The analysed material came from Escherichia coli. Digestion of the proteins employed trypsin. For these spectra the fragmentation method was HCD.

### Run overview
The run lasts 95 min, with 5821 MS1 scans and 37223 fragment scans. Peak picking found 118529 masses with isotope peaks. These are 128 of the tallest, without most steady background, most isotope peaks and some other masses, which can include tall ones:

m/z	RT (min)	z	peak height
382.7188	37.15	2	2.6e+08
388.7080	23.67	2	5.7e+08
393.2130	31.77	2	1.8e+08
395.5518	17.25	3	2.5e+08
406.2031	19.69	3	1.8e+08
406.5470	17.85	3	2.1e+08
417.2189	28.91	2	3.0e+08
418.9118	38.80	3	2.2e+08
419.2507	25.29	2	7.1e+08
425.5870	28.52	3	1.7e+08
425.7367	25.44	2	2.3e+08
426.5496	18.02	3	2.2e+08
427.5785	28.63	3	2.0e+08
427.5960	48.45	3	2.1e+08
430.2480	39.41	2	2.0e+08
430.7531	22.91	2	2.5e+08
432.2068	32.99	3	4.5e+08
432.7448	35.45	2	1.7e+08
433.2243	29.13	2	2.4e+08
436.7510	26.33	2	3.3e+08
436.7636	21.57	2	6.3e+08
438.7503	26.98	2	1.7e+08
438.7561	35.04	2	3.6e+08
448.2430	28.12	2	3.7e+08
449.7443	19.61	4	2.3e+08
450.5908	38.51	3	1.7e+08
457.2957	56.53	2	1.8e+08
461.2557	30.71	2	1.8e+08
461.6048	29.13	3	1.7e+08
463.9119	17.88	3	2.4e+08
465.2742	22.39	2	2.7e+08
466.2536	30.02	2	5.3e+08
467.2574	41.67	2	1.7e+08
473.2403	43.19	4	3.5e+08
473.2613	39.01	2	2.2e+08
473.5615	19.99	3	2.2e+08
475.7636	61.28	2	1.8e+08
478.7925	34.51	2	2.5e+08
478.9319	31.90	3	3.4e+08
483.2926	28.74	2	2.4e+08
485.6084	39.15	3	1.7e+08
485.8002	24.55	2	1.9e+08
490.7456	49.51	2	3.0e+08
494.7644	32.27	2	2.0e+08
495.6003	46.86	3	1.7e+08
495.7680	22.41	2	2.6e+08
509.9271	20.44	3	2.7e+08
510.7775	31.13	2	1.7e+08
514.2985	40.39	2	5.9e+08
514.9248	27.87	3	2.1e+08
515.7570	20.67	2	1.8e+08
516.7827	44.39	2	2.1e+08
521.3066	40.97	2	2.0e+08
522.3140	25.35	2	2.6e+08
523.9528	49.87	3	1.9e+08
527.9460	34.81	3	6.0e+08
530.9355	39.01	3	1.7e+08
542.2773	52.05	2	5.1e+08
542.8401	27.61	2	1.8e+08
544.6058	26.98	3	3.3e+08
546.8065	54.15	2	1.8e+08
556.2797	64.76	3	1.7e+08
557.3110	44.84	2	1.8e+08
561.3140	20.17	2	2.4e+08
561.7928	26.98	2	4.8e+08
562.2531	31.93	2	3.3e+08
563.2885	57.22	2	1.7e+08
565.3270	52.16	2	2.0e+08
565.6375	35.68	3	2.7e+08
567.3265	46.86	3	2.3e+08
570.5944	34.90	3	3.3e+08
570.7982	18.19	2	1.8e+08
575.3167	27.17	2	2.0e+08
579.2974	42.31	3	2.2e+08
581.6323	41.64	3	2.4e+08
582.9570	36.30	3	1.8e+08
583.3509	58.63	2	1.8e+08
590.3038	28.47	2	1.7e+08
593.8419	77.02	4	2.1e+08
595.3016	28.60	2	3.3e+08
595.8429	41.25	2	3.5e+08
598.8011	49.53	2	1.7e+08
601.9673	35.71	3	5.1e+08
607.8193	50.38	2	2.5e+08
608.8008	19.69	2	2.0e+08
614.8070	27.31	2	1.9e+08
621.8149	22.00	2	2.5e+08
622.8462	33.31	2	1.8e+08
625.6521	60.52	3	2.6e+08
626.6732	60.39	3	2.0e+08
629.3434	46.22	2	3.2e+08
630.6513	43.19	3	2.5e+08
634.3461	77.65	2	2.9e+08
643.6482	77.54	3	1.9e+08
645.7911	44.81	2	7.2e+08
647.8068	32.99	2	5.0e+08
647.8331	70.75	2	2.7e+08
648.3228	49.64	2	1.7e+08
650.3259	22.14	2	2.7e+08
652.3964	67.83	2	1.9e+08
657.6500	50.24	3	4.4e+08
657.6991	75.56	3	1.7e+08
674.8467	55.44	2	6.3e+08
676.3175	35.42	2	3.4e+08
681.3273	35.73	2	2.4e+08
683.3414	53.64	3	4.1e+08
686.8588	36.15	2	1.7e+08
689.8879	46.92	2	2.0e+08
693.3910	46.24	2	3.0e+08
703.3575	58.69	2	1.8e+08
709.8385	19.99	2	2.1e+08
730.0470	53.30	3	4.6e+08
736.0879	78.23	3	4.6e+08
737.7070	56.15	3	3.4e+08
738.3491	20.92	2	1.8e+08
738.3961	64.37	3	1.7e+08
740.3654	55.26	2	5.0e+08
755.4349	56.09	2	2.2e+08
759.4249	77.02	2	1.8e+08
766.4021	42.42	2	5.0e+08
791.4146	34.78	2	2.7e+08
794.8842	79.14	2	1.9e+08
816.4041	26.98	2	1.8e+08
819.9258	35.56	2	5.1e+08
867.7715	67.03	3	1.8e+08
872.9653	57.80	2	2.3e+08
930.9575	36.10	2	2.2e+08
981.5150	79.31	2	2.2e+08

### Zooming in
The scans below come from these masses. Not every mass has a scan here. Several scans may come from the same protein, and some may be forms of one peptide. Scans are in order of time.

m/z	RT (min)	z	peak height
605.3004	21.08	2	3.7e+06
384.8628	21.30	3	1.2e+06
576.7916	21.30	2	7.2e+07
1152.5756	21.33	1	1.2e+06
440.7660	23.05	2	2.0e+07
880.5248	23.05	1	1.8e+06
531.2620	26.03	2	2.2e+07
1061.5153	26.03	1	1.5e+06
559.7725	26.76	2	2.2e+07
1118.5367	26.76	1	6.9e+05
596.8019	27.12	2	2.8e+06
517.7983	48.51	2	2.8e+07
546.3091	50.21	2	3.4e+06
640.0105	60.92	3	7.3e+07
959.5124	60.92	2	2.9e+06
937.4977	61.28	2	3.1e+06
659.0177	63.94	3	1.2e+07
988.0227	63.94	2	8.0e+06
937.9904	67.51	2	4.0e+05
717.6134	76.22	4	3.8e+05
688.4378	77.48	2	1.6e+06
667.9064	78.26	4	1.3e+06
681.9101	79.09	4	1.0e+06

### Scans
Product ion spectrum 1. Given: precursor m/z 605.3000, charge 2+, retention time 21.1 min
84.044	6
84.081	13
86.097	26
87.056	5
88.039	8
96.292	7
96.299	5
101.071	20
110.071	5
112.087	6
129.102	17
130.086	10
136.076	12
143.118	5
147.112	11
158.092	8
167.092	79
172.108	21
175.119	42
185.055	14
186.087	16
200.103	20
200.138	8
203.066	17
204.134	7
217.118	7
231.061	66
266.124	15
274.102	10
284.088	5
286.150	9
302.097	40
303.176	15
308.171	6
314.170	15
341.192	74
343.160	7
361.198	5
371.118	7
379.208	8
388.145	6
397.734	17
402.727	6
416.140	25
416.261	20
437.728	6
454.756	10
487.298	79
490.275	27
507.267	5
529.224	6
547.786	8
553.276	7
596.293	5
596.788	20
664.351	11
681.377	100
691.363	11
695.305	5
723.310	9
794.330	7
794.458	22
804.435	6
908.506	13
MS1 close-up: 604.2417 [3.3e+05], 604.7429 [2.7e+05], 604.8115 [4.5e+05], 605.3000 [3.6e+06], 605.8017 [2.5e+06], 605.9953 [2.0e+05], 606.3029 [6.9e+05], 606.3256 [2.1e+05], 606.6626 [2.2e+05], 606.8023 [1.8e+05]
Ranked matches:
1. DDANIH[Carbamidomethyl]AIQR 90%
Explained peaks: 175.12: y1; 303.18: y2; 416.26: y3; 487.30: y4; 681.38: y5; 341.19: y5^2; 794.46: y6; 397.73: y6^2; 908.51: y7; 454.76: y7^2; 490.28: y8^2; 547.79: y9^2; 231.06: b2; 302.10: b3; 416.14: b4; 529.22: b5; 723.31: b6; 158.09: y1-NH3; 286.15: y2-NH3; 664.35: y5-NH3; 284.09: b3-H2O; 88.04: a1; 203.07: a2; 274.10: a3; 388.15: a4; 695.31: a6; 596.29: parent-H2O^2; 596.79: parent-NH3^2; 186.09: internal AN; 266.12: internal H[Carbamidomethyl]A; 308.17: internal IH[Carbamidomethyl]; 379.21: internal IH[Carbamidomethyl]A; 507.27: internal H[Carbamidomethyl]AIQ; 84.04: imm Q-NH3; 86.10: imm L/I; 87.06: imm N; 101.07: imm Q; 110.07: imm H; 112.09: imm R-NH3

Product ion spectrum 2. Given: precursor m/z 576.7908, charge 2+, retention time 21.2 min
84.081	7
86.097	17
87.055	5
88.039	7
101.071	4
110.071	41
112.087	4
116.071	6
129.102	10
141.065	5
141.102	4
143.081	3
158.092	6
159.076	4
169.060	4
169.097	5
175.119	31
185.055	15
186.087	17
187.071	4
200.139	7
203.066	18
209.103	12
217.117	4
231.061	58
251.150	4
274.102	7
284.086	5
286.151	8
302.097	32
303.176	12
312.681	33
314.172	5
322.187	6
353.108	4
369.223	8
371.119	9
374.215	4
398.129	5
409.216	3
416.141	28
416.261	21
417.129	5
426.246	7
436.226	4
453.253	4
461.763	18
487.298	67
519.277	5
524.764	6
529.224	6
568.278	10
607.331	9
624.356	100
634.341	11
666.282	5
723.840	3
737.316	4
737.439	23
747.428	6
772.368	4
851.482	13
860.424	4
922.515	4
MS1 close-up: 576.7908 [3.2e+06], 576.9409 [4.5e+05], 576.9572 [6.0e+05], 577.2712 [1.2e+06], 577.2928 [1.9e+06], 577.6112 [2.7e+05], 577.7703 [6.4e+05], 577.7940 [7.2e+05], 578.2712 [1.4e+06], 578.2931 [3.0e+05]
Against scan 1, the neutral mass is about 57.02 Da lighter. The peaks in common include scan 1's b2, b3, b4, b5, y1, y2, y3 and y4. Moved by the same mass, divided by the ion's charge: that scan's b6 to 666.28, y5 to 624.36, y5^2 to 312.68, y6 to 737.44, y6^2 to 369.22.
Ranked matches:
1. DDANIHAIQR 99%
Explained peaks: 175.12: y1; 303.18: y2; 416.26: y3; 487.30: y4; 624.36: y5; 312.68: y5^2; 737.44: y6; 369.22: y6^2; 851.48: y7; 426.25: y7^2; 922.52: y8; 461.76: y8^2; 519.28: y9^2; 231.06: b2; 302.10: b3; 416.14: b4; 529.22: b5; 666.28: b6; 737.32: b7; 158.09: y1-NH3; 286.15: y2-NH3; 607.33: y5-NH3; 453.25: y8-NH3^2; 284.09: b3-H2O; 398.13: b4-H2O; 88.04: a1; 203.07: a2; 274.10: a3; 568.28: parent-NH3^2; 159.08: internal DA-CO; 186.09: internal AN; 187.07: internal DA; 209.10: internal HA; 251.15: internal IH; 322.19: internal IHA; 436.23: internal ANIH; 86.10: imm L/I; 87.06: imm N; 101.07: imm Q; 110.07: imm H; 112.09: imm R-NH3

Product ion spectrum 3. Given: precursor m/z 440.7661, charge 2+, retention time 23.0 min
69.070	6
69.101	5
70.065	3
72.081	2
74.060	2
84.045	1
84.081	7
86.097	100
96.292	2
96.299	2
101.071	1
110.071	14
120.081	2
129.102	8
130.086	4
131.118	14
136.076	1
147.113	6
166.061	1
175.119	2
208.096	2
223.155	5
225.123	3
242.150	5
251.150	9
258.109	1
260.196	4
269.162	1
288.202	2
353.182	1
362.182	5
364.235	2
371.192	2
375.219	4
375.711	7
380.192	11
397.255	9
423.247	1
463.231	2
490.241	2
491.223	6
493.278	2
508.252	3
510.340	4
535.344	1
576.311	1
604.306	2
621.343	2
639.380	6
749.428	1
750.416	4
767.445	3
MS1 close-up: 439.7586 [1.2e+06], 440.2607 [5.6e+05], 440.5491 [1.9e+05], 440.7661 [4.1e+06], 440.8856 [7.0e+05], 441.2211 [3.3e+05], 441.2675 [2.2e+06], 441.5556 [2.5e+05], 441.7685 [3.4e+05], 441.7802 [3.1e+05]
Ranked matches:
1. IQEIHIK 99%
Explained peaks: 147.11: y1; 260.20: y2; 397.26: y3; 510.34: y4; 639.38: y5; 767.45: y6; 242.15: b2; 371.19: b3; 621.34: b5; 129.10: y1-H2O; 130.09: y1-NH3; 749.43: y6-H2O; 750.42: y6-NH3; 375.22: y6-H2O^2; 375.71: y6-NH3^2; 225.12: b2-NH3; 353.18: b3-H2O; 604.31: b5-NH3; 223.16: internal IH-CO; 251.15: internal IH; 258.11: internal QE; 362.18: internal EIH-H2O; 364.24: internal IHI; 380.19: internal EIH; 493.28: internal EIHI; 508.25: internal QEIH; 84.05: imm E-H2O; 84.08: imm K-NH3; 86.10: imm L/I; 101.07: imm Q; 110.07: imm H

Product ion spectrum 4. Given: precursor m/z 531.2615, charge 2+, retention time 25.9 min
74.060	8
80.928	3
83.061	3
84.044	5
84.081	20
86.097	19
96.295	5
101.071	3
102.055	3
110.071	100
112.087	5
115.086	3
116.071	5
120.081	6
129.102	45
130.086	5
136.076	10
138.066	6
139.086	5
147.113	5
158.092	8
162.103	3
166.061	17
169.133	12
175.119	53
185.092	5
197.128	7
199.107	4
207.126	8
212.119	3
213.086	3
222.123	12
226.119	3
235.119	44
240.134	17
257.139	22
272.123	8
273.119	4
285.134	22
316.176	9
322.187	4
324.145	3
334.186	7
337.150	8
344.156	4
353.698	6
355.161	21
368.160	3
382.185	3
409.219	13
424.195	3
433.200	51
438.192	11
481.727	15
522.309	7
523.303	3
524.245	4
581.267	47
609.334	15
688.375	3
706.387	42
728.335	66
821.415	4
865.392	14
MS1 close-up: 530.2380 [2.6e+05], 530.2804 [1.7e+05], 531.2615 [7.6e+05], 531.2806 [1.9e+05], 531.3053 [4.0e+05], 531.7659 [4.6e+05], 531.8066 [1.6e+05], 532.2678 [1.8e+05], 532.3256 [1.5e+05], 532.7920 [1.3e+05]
Ranked matches:
1. VPHFGYADR 99%
Explained peaks: 175.12: y1; 524.25: y4; 581.27: y5; 728.34: y6; 865.39: y7; 433.20: y7^2; 481.73: y8^2; 197.13: b2; 334.19: b3; 158.09: y1-NH3; 273.12: y2-NH3; 344.16: y3-NH3; 424.20: y7-H2O^2; 316.18: b3-H2O; 169.13: a2; 207.13: internal PH-CO; 235.12: internal PH; 257.14: internal HF-CO; 285.13: internal HF; 368.16: internal FGY; 382.19: internal PHF; 110.07: imm H; 112.09: imm R-NH3; 120.08: imm F; 136.08: imm Y

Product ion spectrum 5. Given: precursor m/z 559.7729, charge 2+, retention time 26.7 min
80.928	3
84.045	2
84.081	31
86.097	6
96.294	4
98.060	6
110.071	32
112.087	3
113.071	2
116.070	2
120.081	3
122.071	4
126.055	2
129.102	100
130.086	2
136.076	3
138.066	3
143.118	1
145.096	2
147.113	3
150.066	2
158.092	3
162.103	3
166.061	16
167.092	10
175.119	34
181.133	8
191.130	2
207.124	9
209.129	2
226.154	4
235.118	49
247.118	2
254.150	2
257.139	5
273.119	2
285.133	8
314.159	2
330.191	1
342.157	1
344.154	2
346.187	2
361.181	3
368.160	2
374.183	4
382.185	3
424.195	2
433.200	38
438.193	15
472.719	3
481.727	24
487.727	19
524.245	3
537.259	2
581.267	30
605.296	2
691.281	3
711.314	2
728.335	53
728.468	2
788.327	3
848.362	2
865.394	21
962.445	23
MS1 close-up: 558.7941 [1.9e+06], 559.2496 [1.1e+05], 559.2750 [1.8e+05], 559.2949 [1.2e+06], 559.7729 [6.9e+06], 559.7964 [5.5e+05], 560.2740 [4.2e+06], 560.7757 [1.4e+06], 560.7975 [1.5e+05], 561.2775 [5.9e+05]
Against scan 4, this peptide measures about 57.02 Da heavier. The peaks in common include that scan's y1, y4, y5, y6, y7, y7^2 and y8^2. Shifted by that mass: that scan's b2 to 254.15.
Ranked matches:
1. [Carbamidomethyl]-VPHFGYADR 85%
Explained peaks: 175.12: y1; 361.18: y3; 524.25: y4; 581.27: y5; 728.34: y6; 865.39: y7; 433.20: y7^2; 962.45: y8; 481.73: y8^2; 254.15: b2; 472.72: b8^2; 158.09: y1-NH3; 273.12: y2-NH3; 344.15: y3-NH3; 711.31: y6-NH3; 848.36: y7-NH3; 424.20: y7-H2O^2; 129.10: a1; 226.15: a2; 207.12: internal PH-CO; 235.12: internal PH; 257.14: internal HF-CO; 285.13: internal HF; 342.16: internal HFG; 368.16: internal FGY; 382.19: internal PHF; 110.07: imm H; 112.09: imm R-NH3; 120.08: imm F; 136.08: imm Y

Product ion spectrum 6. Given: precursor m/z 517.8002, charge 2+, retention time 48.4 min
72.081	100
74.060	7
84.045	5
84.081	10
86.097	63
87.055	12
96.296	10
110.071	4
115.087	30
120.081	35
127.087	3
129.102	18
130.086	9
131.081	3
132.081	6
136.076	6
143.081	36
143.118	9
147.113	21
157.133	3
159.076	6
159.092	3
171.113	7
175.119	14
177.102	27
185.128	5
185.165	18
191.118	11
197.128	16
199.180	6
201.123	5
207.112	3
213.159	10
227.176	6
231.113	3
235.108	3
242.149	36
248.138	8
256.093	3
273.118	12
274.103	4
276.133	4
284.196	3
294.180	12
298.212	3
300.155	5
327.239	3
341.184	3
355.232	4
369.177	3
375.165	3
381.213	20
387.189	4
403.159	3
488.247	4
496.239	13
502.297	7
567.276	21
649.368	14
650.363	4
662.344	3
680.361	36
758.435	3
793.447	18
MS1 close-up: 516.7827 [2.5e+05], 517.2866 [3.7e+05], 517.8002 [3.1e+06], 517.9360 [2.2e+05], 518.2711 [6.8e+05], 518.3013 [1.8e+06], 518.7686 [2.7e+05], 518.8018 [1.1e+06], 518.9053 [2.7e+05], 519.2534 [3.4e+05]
Ranked matches:
1. AAVLLADSFK 99%
Explained peaks: 147.11: y1; 294.18: y2; 381.21: y3; 496.24: y4; 567.28: y5; 680.36: y6; 793.45: y7; 143.08: b2; 242.15: b3; 355.23: b4; 129.10: y1-H2O; 130.09: y1-NH3; 662.34: y6-H2O; 115.09: a2; 327.24: a4; 143.12: internal AV-CO; 157.13: internal LA-CO; 171.11: internal AV; 185.13: internal LA; 185.17: internal VL-CO; 199.18: internal LL-CO; 207.11: internal SF-CO; 213.16: internal VL; 227.18: internal LL; 235.11: internal SF; 256.09: internal ADS-H2O; 274.10: internal ADS; 284.20: internal AVL; 298.21: internal LLA; 300.16: internal LAD; 387.19: internal LADS; 72.08: imm V; 84.08: imm K-NH3; 86.10: imm L/I; 120.08: imm F

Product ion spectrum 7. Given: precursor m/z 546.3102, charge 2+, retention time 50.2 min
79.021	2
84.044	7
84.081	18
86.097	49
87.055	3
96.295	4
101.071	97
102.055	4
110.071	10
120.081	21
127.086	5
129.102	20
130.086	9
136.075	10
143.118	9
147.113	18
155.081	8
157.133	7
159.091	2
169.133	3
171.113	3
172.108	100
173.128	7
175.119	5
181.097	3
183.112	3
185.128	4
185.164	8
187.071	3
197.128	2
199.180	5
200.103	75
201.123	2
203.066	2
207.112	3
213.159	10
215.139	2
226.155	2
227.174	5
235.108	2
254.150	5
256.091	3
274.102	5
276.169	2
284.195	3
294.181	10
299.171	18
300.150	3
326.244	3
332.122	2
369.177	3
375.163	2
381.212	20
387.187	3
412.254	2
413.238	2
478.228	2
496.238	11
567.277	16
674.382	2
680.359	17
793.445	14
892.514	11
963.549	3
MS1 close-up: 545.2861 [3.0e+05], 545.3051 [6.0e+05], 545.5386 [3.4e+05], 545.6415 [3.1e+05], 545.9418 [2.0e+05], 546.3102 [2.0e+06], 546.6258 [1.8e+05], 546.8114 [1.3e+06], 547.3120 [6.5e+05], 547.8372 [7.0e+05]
Compared with scan 6, this peptide measures about 57.02 Da heavier. Recurring here: scan 6's y1, y2, y3, y4, y5, y6 and y7. Moved by the same mass: scan 6's b2 to 200.10, b3 to 299.17, b4 to 412.25.
Ranked matches:
1. [Carbamidomethyl]-AAVLLADSFK 85%
Explained peaks: 147.11: y1; 294.18: y2; 381.21: y3; 496.24: y4; 567.28: y5; 680.36: y6; 793.45: y7; 892.51: y8; 963.55: y9; 200.10: b2; 299.17: b3; 412.25: b4; 129.10: y1-H2O; 130.09: y1-NH3; 276.17: y2-H2O; 478.23: y4-H2O; 101.07: a1; 172.11: a2; 143.12: internal AV-CO; 157.13: internal LA-CO; 171.11: internal AV; 185.13: internal LA; 185.16: internal VL-CO; 187.07: internal AD; 199.18: internal LL-CO; 203.07: internal DS; 207.11: internal SF-CO; 213.16: internal VL; 227.17: internal LL; 235.11: internal SF; 256.09: internal ADS-H2O; 274.10: internal ADS; 284.20: internal AVL; 326.24: internal VLL; 387.19: internal LADS; 413.24: internal LLAD; 84.08: imm K-NH3; 86.10: imm L/I; 120.08: imm F

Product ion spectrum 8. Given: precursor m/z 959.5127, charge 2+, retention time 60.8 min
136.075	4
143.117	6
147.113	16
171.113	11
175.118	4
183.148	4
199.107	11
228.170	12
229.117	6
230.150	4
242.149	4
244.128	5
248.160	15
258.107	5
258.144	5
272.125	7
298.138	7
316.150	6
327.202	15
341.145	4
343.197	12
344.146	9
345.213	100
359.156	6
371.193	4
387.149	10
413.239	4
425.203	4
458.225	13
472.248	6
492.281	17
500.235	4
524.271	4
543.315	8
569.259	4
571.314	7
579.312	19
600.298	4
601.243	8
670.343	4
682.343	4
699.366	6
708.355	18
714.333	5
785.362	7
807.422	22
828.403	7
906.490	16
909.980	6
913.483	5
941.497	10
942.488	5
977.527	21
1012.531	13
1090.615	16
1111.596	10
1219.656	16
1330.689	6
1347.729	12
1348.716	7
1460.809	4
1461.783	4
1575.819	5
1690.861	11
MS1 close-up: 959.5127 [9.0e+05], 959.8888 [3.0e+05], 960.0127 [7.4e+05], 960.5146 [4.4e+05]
Ranked matches:
1. VKDDLQELAVVESFPTK 99%
Explained peaks: 147.11: y1; 248.16: y2; 345.21: y3; 492.28: y4; 579.31: y5; 708.36: y6; 807.42: y7; 906.49: y8; 977.53: y9; 1090.62: y10; 1219.66: y11; 1347.73: y12; 1460.81: y13; 1575.82: y14; 1690.86: y15; 909.98: y16^2; 228.17: b2; 343.20: b3; 458.23: b4; 571.31: b5; 699.37: b6; 828.40: b7; 941.50: b8; 1012.53: b9; 1111.60: b10; 230.15: y2-H2O; 327.20: y3-H2O; 1330.69: y12-NH3; 682.34: b6-NH3; 543.32: a5; 143.12: internal AV-CO; 171.11: internal AV; 199.11: internal PT; 229.12: internal DL; 242.15: internal LQ; 244.13: internal KD; 258.11: internal QE; 298.14: internal VES-H2O; 316.15: internal VES; 344.15: internal DDL; 359.16: internal KDD; 371.19: internal LQE; 413.24: internal ELAV

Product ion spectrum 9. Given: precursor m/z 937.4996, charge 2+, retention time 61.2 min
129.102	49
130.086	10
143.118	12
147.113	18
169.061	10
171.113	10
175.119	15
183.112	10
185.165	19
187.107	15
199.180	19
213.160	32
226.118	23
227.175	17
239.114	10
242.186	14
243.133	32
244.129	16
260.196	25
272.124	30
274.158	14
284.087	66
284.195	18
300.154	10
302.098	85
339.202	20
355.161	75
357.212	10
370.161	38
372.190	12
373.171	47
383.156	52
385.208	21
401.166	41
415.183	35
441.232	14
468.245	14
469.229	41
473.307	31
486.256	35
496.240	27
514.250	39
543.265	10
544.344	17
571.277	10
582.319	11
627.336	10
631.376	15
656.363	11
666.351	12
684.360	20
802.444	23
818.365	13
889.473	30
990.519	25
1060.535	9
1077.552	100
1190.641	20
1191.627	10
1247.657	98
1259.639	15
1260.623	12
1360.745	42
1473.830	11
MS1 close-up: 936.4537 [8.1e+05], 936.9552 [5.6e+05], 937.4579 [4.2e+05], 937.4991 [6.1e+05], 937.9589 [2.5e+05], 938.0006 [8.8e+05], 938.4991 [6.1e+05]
Ranked matches:
1. EGDVLLGISTSGNSANVIK 99%
Explained peaks: 147.11: y1; 260.20: y2; 473.31: y4; 544.34: y5; 631.38: y6; 802.44: y8; 889.47: y9; 990.52: y10; 1077.55: y11; 1190.64: y12; 1247.66: y13; 1360.75: y14; 1473.83: y15; 302.10: b3; 401.17: b4; 514.25: b5; 627.34: b6; 684.36: b7; 129.10: y1-H2O; 130.09: y1-NH3; 242.19: y2-H2O; 1060.54: y11-NH3; 169.06: b2-H2O; 284.09: b3-H2O; 383.16: b4-H2O; 496.24: b5-H2O; 666.35: b7-H2O; 373.17: a4; 486.26: a5; 656.36: a7; 143.12: internal LG-CO; 171.11: internal LG; 185.17: internal VL-CO; 199.18: internal LL-CO; 213.16: internal VL; 227.18: internal LL; 272.12: internal GDV; 284.20: internal LLG; 372.19: internal SANV; 385.21: internal GDVL

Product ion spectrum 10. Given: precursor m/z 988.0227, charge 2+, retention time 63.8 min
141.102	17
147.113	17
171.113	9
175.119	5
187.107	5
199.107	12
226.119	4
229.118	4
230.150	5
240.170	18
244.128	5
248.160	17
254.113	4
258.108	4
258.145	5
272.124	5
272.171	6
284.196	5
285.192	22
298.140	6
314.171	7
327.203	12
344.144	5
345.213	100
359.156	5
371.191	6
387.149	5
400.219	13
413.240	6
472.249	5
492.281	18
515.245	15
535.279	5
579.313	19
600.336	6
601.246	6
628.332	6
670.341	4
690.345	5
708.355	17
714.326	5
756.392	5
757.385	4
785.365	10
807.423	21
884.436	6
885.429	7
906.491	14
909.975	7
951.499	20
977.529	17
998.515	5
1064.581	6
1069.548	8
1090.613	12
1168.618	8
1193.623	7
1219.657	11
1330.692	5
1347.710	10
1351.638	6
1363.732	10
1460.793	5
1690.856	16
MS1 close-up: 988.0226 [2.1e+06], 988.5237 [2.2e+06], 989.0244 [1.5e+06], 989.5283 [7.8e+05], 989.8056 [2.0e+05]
Against scan 8, this peptide measures about 57.02 Da heavier. The peaks in common include that scan's y8, y9, y10, y11, y12, y13, y15 and y16^2. Shifted by that mass: scan 8's b2 to 285.19, b3 to 400.22, b4 to 515.25, b5 to 628.33, b6 to 756.39.
Ranked matches:
1. [Carbamidomethyl]-VKDDLQELAVVESFPTK 90%
Explained peaks: 147.11: y1; 248.16: y2; 345.21: y3; 492.28: y4; 579.31: y5; 708.36: y6; 807.42: y7; 906.49: y8; 977.53: y9; 1090.61: y10; 1219.66: y11; 1347.71: y12; 1460.79: y13; 1690.86: y15; 909.98: y16^2; 285.19: b2; 400.22: b3; 515.25: b4; 628.33: b5; 756.39: b6; 885.43: b7; 998.52: b8; 1069.55: b9; 535.28: b9^2; 1168.62: b10; 230.15: y2-H2O; 327.20: y3-H2O; 690.35: y6-H2O; 1330.69: y12-NH3; 600.34: a5; 171.11: internal AV; 199.11: internal PT; 229.12: internal DL; 244.13: internal KD; 258.11: internal QE; 284.20: internal LAV; 314.17: internal ELA; 344.14: internal DDL; 359.16: internal KDD; 371.19: internal LQE; 413.24: internal ELAV

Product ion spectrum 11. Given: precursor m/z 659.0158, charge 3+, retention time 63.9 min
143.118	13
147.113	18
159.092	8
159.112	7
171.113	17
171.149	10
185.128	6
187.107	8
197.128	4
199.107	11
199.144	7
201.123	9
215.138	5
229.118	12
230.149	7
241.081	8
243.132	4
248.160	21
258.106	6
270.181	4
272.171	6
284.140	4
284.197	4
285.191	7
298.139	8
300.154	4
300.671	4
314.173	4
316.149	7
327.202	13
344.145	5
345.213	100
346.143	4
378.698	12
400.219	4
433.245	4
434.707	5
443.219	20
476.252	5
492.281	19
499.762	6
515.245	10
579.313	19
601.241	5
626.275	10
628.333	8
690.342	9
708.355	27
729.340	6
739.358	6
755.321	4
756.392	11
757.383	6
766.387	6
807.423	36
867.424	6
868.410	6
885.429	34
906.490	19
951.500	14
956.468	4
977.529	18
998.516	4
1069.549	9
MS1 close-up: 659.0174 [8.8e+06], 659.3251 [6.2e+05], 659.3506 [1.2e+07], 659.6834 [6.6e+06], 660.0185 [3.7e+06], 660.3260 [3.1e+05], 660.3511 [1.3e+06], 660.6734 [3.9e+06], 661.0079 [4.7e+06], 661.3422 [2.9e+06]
The same neutral mass as scan 10, at another charge and at about the same time. The peaks in common include that scan's y2, y3, y4, y5, y6, y7, y8 and y9.
Ranked matches:
1. [Carbamidomethyl]-VKDDLQELAVVESFPTK 65%
2. VK[Carbamidomethyl]DDLQELAVVESFPTK 5%
Explained peaks under the best match: 147.11: y1; 248.16: y2; 345.21: y3; 492.28: y4; 579.31: y5; 708.36: y6; 807.42: y7; 906.49: y8; 977.53: y9; 285.19: b2; 400.22: b3; 515.25: b4; 628.33: b5; 756.39: b6; 378.70: b6^2; 885.43: b7; 443.22: b7^2; 998.52: b8; 499.76: b8^2; 1069.55: b9; 230.15: y2-H2O; 327.20: y3-H2O; 690.34: y6-H2O; 739.36: b6-NH3; 867.42: b7-H2O; 868.41: b7-NH3; 434.71: b7-NH3^2; 143.12: internal AV-CO; 171.11: internal AV; 171.15: internal VV-CO; 185.13: internal LA; 199.11: internal PT; 199.14: internal VV; 201.12: internal DL-CO; 215.14: internal EL-CO; 229.12: internal DL; 243.13: internal EL; 258.11: internal QE; 270.18: internal AVV; 284.20: internal LAV; 298.14: internal VES-H2O; 314.17: internal ELA; 316.15: internal VES; 344.15: internal DDL

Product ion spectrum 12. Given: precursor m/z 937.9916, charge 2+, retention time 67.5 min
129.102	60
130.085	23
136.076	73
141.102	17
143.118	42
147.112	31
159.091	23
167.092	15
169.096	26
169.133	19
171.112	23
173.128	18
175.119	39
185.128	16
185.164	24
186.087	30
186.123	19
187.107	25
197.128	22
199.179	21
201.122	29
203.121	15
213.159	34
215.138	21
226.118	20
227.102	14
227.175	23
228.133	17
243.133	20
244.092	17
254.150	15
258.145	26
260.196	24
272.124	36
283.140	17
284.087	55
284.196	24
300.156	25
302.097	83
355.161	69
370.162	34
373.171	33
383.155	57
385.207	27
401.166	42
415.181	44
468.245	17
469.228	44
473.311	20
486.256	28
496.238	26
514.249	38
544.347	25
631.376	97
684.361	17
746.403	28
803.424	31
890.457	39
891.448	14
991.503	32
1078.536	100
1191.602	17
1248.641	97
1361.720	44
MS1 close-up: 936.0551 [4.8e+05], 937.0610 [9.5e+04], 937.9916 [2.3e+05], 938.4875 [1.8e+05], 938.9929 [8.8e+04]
Relative to scan 9, the neutral mass is about 0.98 Da heavier. Shared peaks include that scan's b4, b5, b7, y1, y2, y4, y5 and y6. Moved by the same mass: scan 9's y8 to 803.42, y9 to 890.46, y10 to 991.50, y11 to 1078.54, y13 to 1248.64.
Ranked matches:
1. EGDVLLGISTSGN[Deamidated]SANVIK 99%
Explained peaks: 147.11: y1; 260.20: y2; 473.31: y4; 544.35: y5; 631.38: y6; 746.40: y7; 803.42: y8; 890.46: y9; 991.50: y10; 1078.54: y11; 1248.64: y13; 1361.72: y14; 302.10: b3; 401.17: b4; 514.25: b5; 684.36: b7; 129.10: y1-H2O; 130.09: y1-NH3; 284.09: b3-H2O; 383.16: b4-H2O; 496.24: b5-H2O; 373.17: a4; 486.26: a5; 143.12: internal LG-CO; 171.11: internal LG; 173.13: internal IS-CO; 185.16: internal VL-CO; 186.09: internal AN; 199.18: internal LL-CO; 201.12: internal IS; 213.16: internal VL; 227.18: internal LL; 258.15: internal GIS; 272.12: internal GDV; 284.20: internal LLG; 385.21: internal GDVL

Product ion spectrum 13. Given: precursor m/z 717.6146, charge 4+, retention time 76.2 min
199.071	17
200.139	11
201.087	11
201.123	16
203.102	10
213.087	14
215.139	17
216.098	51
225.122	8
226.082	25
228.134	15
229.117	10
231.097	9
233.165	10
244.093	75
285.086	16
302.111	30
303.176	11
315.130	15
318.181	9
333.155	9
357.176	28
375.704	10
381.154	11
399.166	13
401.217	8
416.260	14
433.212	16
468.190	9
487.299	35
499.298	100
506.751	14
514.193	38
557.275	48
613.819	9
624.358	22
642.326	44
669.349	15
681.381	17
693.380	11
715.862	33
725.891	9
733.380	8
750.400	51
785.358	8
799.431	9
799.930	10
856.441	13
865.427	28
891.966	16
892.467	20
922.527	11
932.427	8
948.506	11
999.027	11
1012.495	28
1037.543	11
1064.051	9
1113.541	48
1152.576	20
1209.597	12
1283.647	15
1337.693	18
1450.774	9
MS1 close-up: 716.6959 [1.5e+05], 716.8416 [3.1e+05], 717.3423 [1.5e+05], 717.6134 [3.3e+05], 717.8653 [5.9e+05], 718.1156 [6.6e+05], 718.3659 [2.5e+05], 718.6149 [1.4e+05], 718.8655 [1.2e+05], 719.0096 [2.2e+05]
Ranked matches:
1. NELNEAAETLANFLK[Carbamidomethyl]DDANIHAIQR 45%
2. NELNEAAETLANFLKD[Carbamidomethyl]DANIHAIQR 20%
Explained peaks under the best match: 303.18: y2; 416.26: y3; 487.30: y4; 624.36: y5; 922.53: y8; 1037.54: y9; 1152.58: y10; 1337.69: y11; 669.35: y11^2; 1450.77: y12; 725.89: y12^2; 799.43: y13^2; 856.44: y14^2; 891.97: y15^2; 948.51: y16^2; 999.03: y17^2; 244.09: b2; 357.18: b3; 226.08: b2-H2O; 1113.54: b20-H2O^2; 216.10: a2; 315.13: internal NEA; 333.16: internal ANF; 799.93: y13^2 iso1; 892.47: y15^2 iso1

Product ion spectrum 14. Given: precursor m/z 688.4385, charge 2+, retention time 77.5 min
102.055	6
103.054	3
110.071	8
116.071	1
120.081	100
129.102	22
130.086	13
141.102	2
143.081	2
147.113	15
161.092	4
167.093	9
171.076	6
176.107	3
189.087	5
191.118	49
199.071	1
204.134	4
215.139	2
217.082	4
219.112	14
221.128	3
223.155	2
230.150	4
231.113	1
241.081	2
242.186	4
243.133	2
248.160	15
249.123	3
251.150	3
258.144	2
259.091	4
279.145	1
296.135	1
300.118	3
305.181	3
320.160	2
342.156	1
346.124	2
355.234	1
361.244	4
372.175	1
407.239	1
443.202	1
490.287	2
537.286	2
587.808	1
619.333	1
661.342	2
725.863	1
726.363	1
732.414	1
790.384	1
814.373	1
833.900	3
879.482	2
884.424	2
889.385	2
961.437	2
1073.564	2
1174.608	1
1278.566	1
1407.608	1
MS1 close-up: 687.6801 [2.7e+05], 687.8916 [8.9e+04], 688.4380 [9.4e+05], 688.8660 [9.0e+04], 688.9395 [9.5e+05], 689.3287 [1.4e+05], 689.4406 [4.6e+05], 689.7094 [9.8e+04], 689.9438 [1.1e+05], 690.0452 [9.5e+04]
Ranked matches: unknown

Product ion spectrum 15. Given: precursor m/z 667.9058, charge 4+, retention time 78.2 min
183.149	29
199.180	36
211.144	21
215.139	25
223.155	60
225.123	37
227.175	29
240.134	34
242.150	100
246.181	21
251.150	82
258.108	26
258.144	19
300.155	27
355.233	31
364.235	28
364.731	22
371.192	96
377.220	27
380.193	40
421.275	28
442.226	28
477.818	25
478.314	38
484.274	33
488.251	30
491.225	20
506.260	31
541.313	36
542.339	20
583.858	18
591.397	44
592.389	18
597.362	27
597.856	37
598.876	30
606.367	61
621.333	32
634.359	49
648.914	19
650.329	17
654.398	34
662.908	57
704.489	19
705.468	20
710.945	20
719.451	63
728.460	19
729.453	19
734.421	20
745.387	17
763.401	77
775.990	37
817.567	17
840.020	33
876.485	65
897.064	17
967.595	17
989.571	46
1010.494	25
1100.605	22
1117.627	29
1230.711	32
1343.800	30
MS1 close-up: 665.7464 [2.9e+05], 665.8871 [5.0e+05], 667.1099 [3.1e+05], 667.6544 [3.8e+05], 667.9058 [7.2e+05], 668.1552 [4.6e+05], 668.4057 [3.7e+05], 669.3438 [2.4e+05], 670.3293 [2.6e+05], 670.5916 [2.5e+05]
Ranked matches:
1. IQEIHIKVIHILIQLIEKEMVK picked at isotope +1 99%
Explained peaks: 246.18: y2; 377.22: y3; 506.26: y4; 634.36: y5; 763.40: y6; 876.49: y7; 989.57: y8; 1117.63: y9; 1230.71: y10; 1343.80: y11; 967.60: y16^2; 242.15: b2; 371.19: b3; 484.27: b4; 621.33: b5; 734.42: b6; 606.37: b10^2; 662.91: b11^2; 719.45: b12^2; 775.99: b13^2; 840.02: b14^2; 488.25: y4-H2O; 745.39: y6-H2O; 1100.61: y9-NH3; 225.12: b2-NH3; 597.36: b10-H2O^2; 597.86: b10-NH3^2; 654.40: b11-NH3^2; 199.18: internal IL-CO; 223.16: internal IH-CO; 227.18: internal IL; 240.13: internal EK-H2O; 251.15: internal IH; 258.11: internal QE; 258.14: internal EK; 355.23: internal LIQ; 364.24: internal IHI; 380.19: internal EIH; 478.31: internal HIKV

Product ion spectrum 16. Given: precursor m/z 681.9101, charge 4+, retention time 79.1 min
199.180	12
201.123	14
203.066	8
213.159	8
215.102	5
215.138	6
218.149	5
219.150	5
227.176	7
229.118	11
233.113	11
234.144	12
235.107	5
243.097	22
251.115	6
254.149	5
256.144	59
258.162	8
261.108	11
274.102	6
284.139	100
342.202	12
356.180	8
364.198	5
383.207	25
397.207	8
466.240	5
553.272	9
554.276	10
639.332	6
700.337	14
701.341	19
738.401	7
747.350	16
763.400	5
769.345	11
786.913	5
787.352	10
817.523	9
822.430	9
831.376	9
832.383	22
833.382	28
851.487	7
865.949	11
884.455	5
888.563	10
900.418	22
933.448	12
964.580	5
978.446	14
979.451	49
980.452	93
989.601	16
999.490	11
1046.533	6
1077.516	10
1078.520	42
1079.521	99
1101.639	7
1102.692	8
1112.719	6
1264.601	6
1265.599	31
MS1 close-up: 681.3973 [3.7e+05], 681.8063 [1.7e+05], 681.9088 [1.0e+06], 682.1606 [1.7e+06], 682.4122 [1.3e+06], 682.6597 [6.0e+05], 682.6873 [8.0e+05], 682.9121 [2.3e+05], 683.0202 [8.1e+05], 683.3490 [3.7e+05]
Ranked matches:
1. [Carbamidomethyl]-IQEIHIKVIHILIQLIEKEMVK 15%
2. IQEIHIKVIH[Carbamidomethyl]ILIQLIEKEMVK 5%
3. IQEIH[Carbamidomethyl]IKVIHILIQLIEKEMVK 5%
Explained peaks under the best match: 763.40: y6

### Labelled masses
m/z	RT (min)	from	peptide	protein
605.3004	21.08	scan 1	DDANIH[Carbamidomethyl]AIQR	gmhA
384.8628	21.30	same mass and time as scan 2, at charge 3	DDANIHAIQR	gmhA
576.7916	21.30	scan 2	DDANIHAIQR	gmhA
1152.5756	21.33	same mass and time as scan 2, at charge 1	DDANIHAIQR	gmhA
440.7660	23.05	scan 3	IQEIHIK	gmhA
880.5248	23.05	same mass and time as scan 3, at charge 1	IQEIHIK	gmhA
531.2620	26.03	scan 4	VPHFGYADR	gmhA
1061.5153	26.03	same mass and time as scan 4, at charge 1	VPHFGYADR	gmhA
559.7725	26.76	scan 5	[Carbamidomethyl]-VPHFGYADR	gmhA
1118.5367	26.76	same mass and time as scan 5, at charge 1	[Carbamidomethyl]-VPHFGYADR	gmhA
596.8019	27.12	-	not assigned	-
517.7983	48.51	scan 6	AAVLLADSFK	gmhA
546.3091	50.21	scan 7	[Carbamidomethyl]-AAVLLADSFK	gmhA
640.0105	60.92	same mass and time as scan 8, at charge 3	VKDDLQELAVVESFPTK	infC
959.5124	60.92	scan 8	VKDDLQELAVVESFPTK	infC
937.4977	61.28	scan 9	EGDVLLGISTSGNSANVIK	gmhA
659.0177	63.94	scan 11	[Carbamidomethyl]-VKDDLQELAVVESFPTK (uncertain)	infC, if the peptide is right
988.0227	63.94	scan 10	[Carbamidomethyl]-VKDDLQELAVVESFPTK	infC
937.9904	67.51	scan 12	EGDVLLGISTSGN[Deamidated]SANVIK	gmhA
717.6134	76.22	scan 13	NELNEAAETLANFLK[Carbamidomethyl]DDANIHAIQR (only a guess)	gmhA, if the peptide is right
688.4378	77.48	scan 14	not assigned	-
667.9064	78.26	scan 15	IQEIHIKVIHILIQLIEKEMVK picked at isotope +1	gmhA
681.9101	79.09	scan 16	[Carbamidomethyl]-IQEIHIKVIHILIQLIEKEMVK (only a guess)	gmhA, if the peptide is right

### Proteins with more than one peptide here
- Scans 1, 2, 3, 4, 5, 6, 7, 9, 12 and 15: 6 peptides of Phosphoheptose isomerase (gmhA, P63225). These scans cover residues 23-42, 111-129 and 162-192 of its 192 residues. Scans 13 and 16 may belong here too.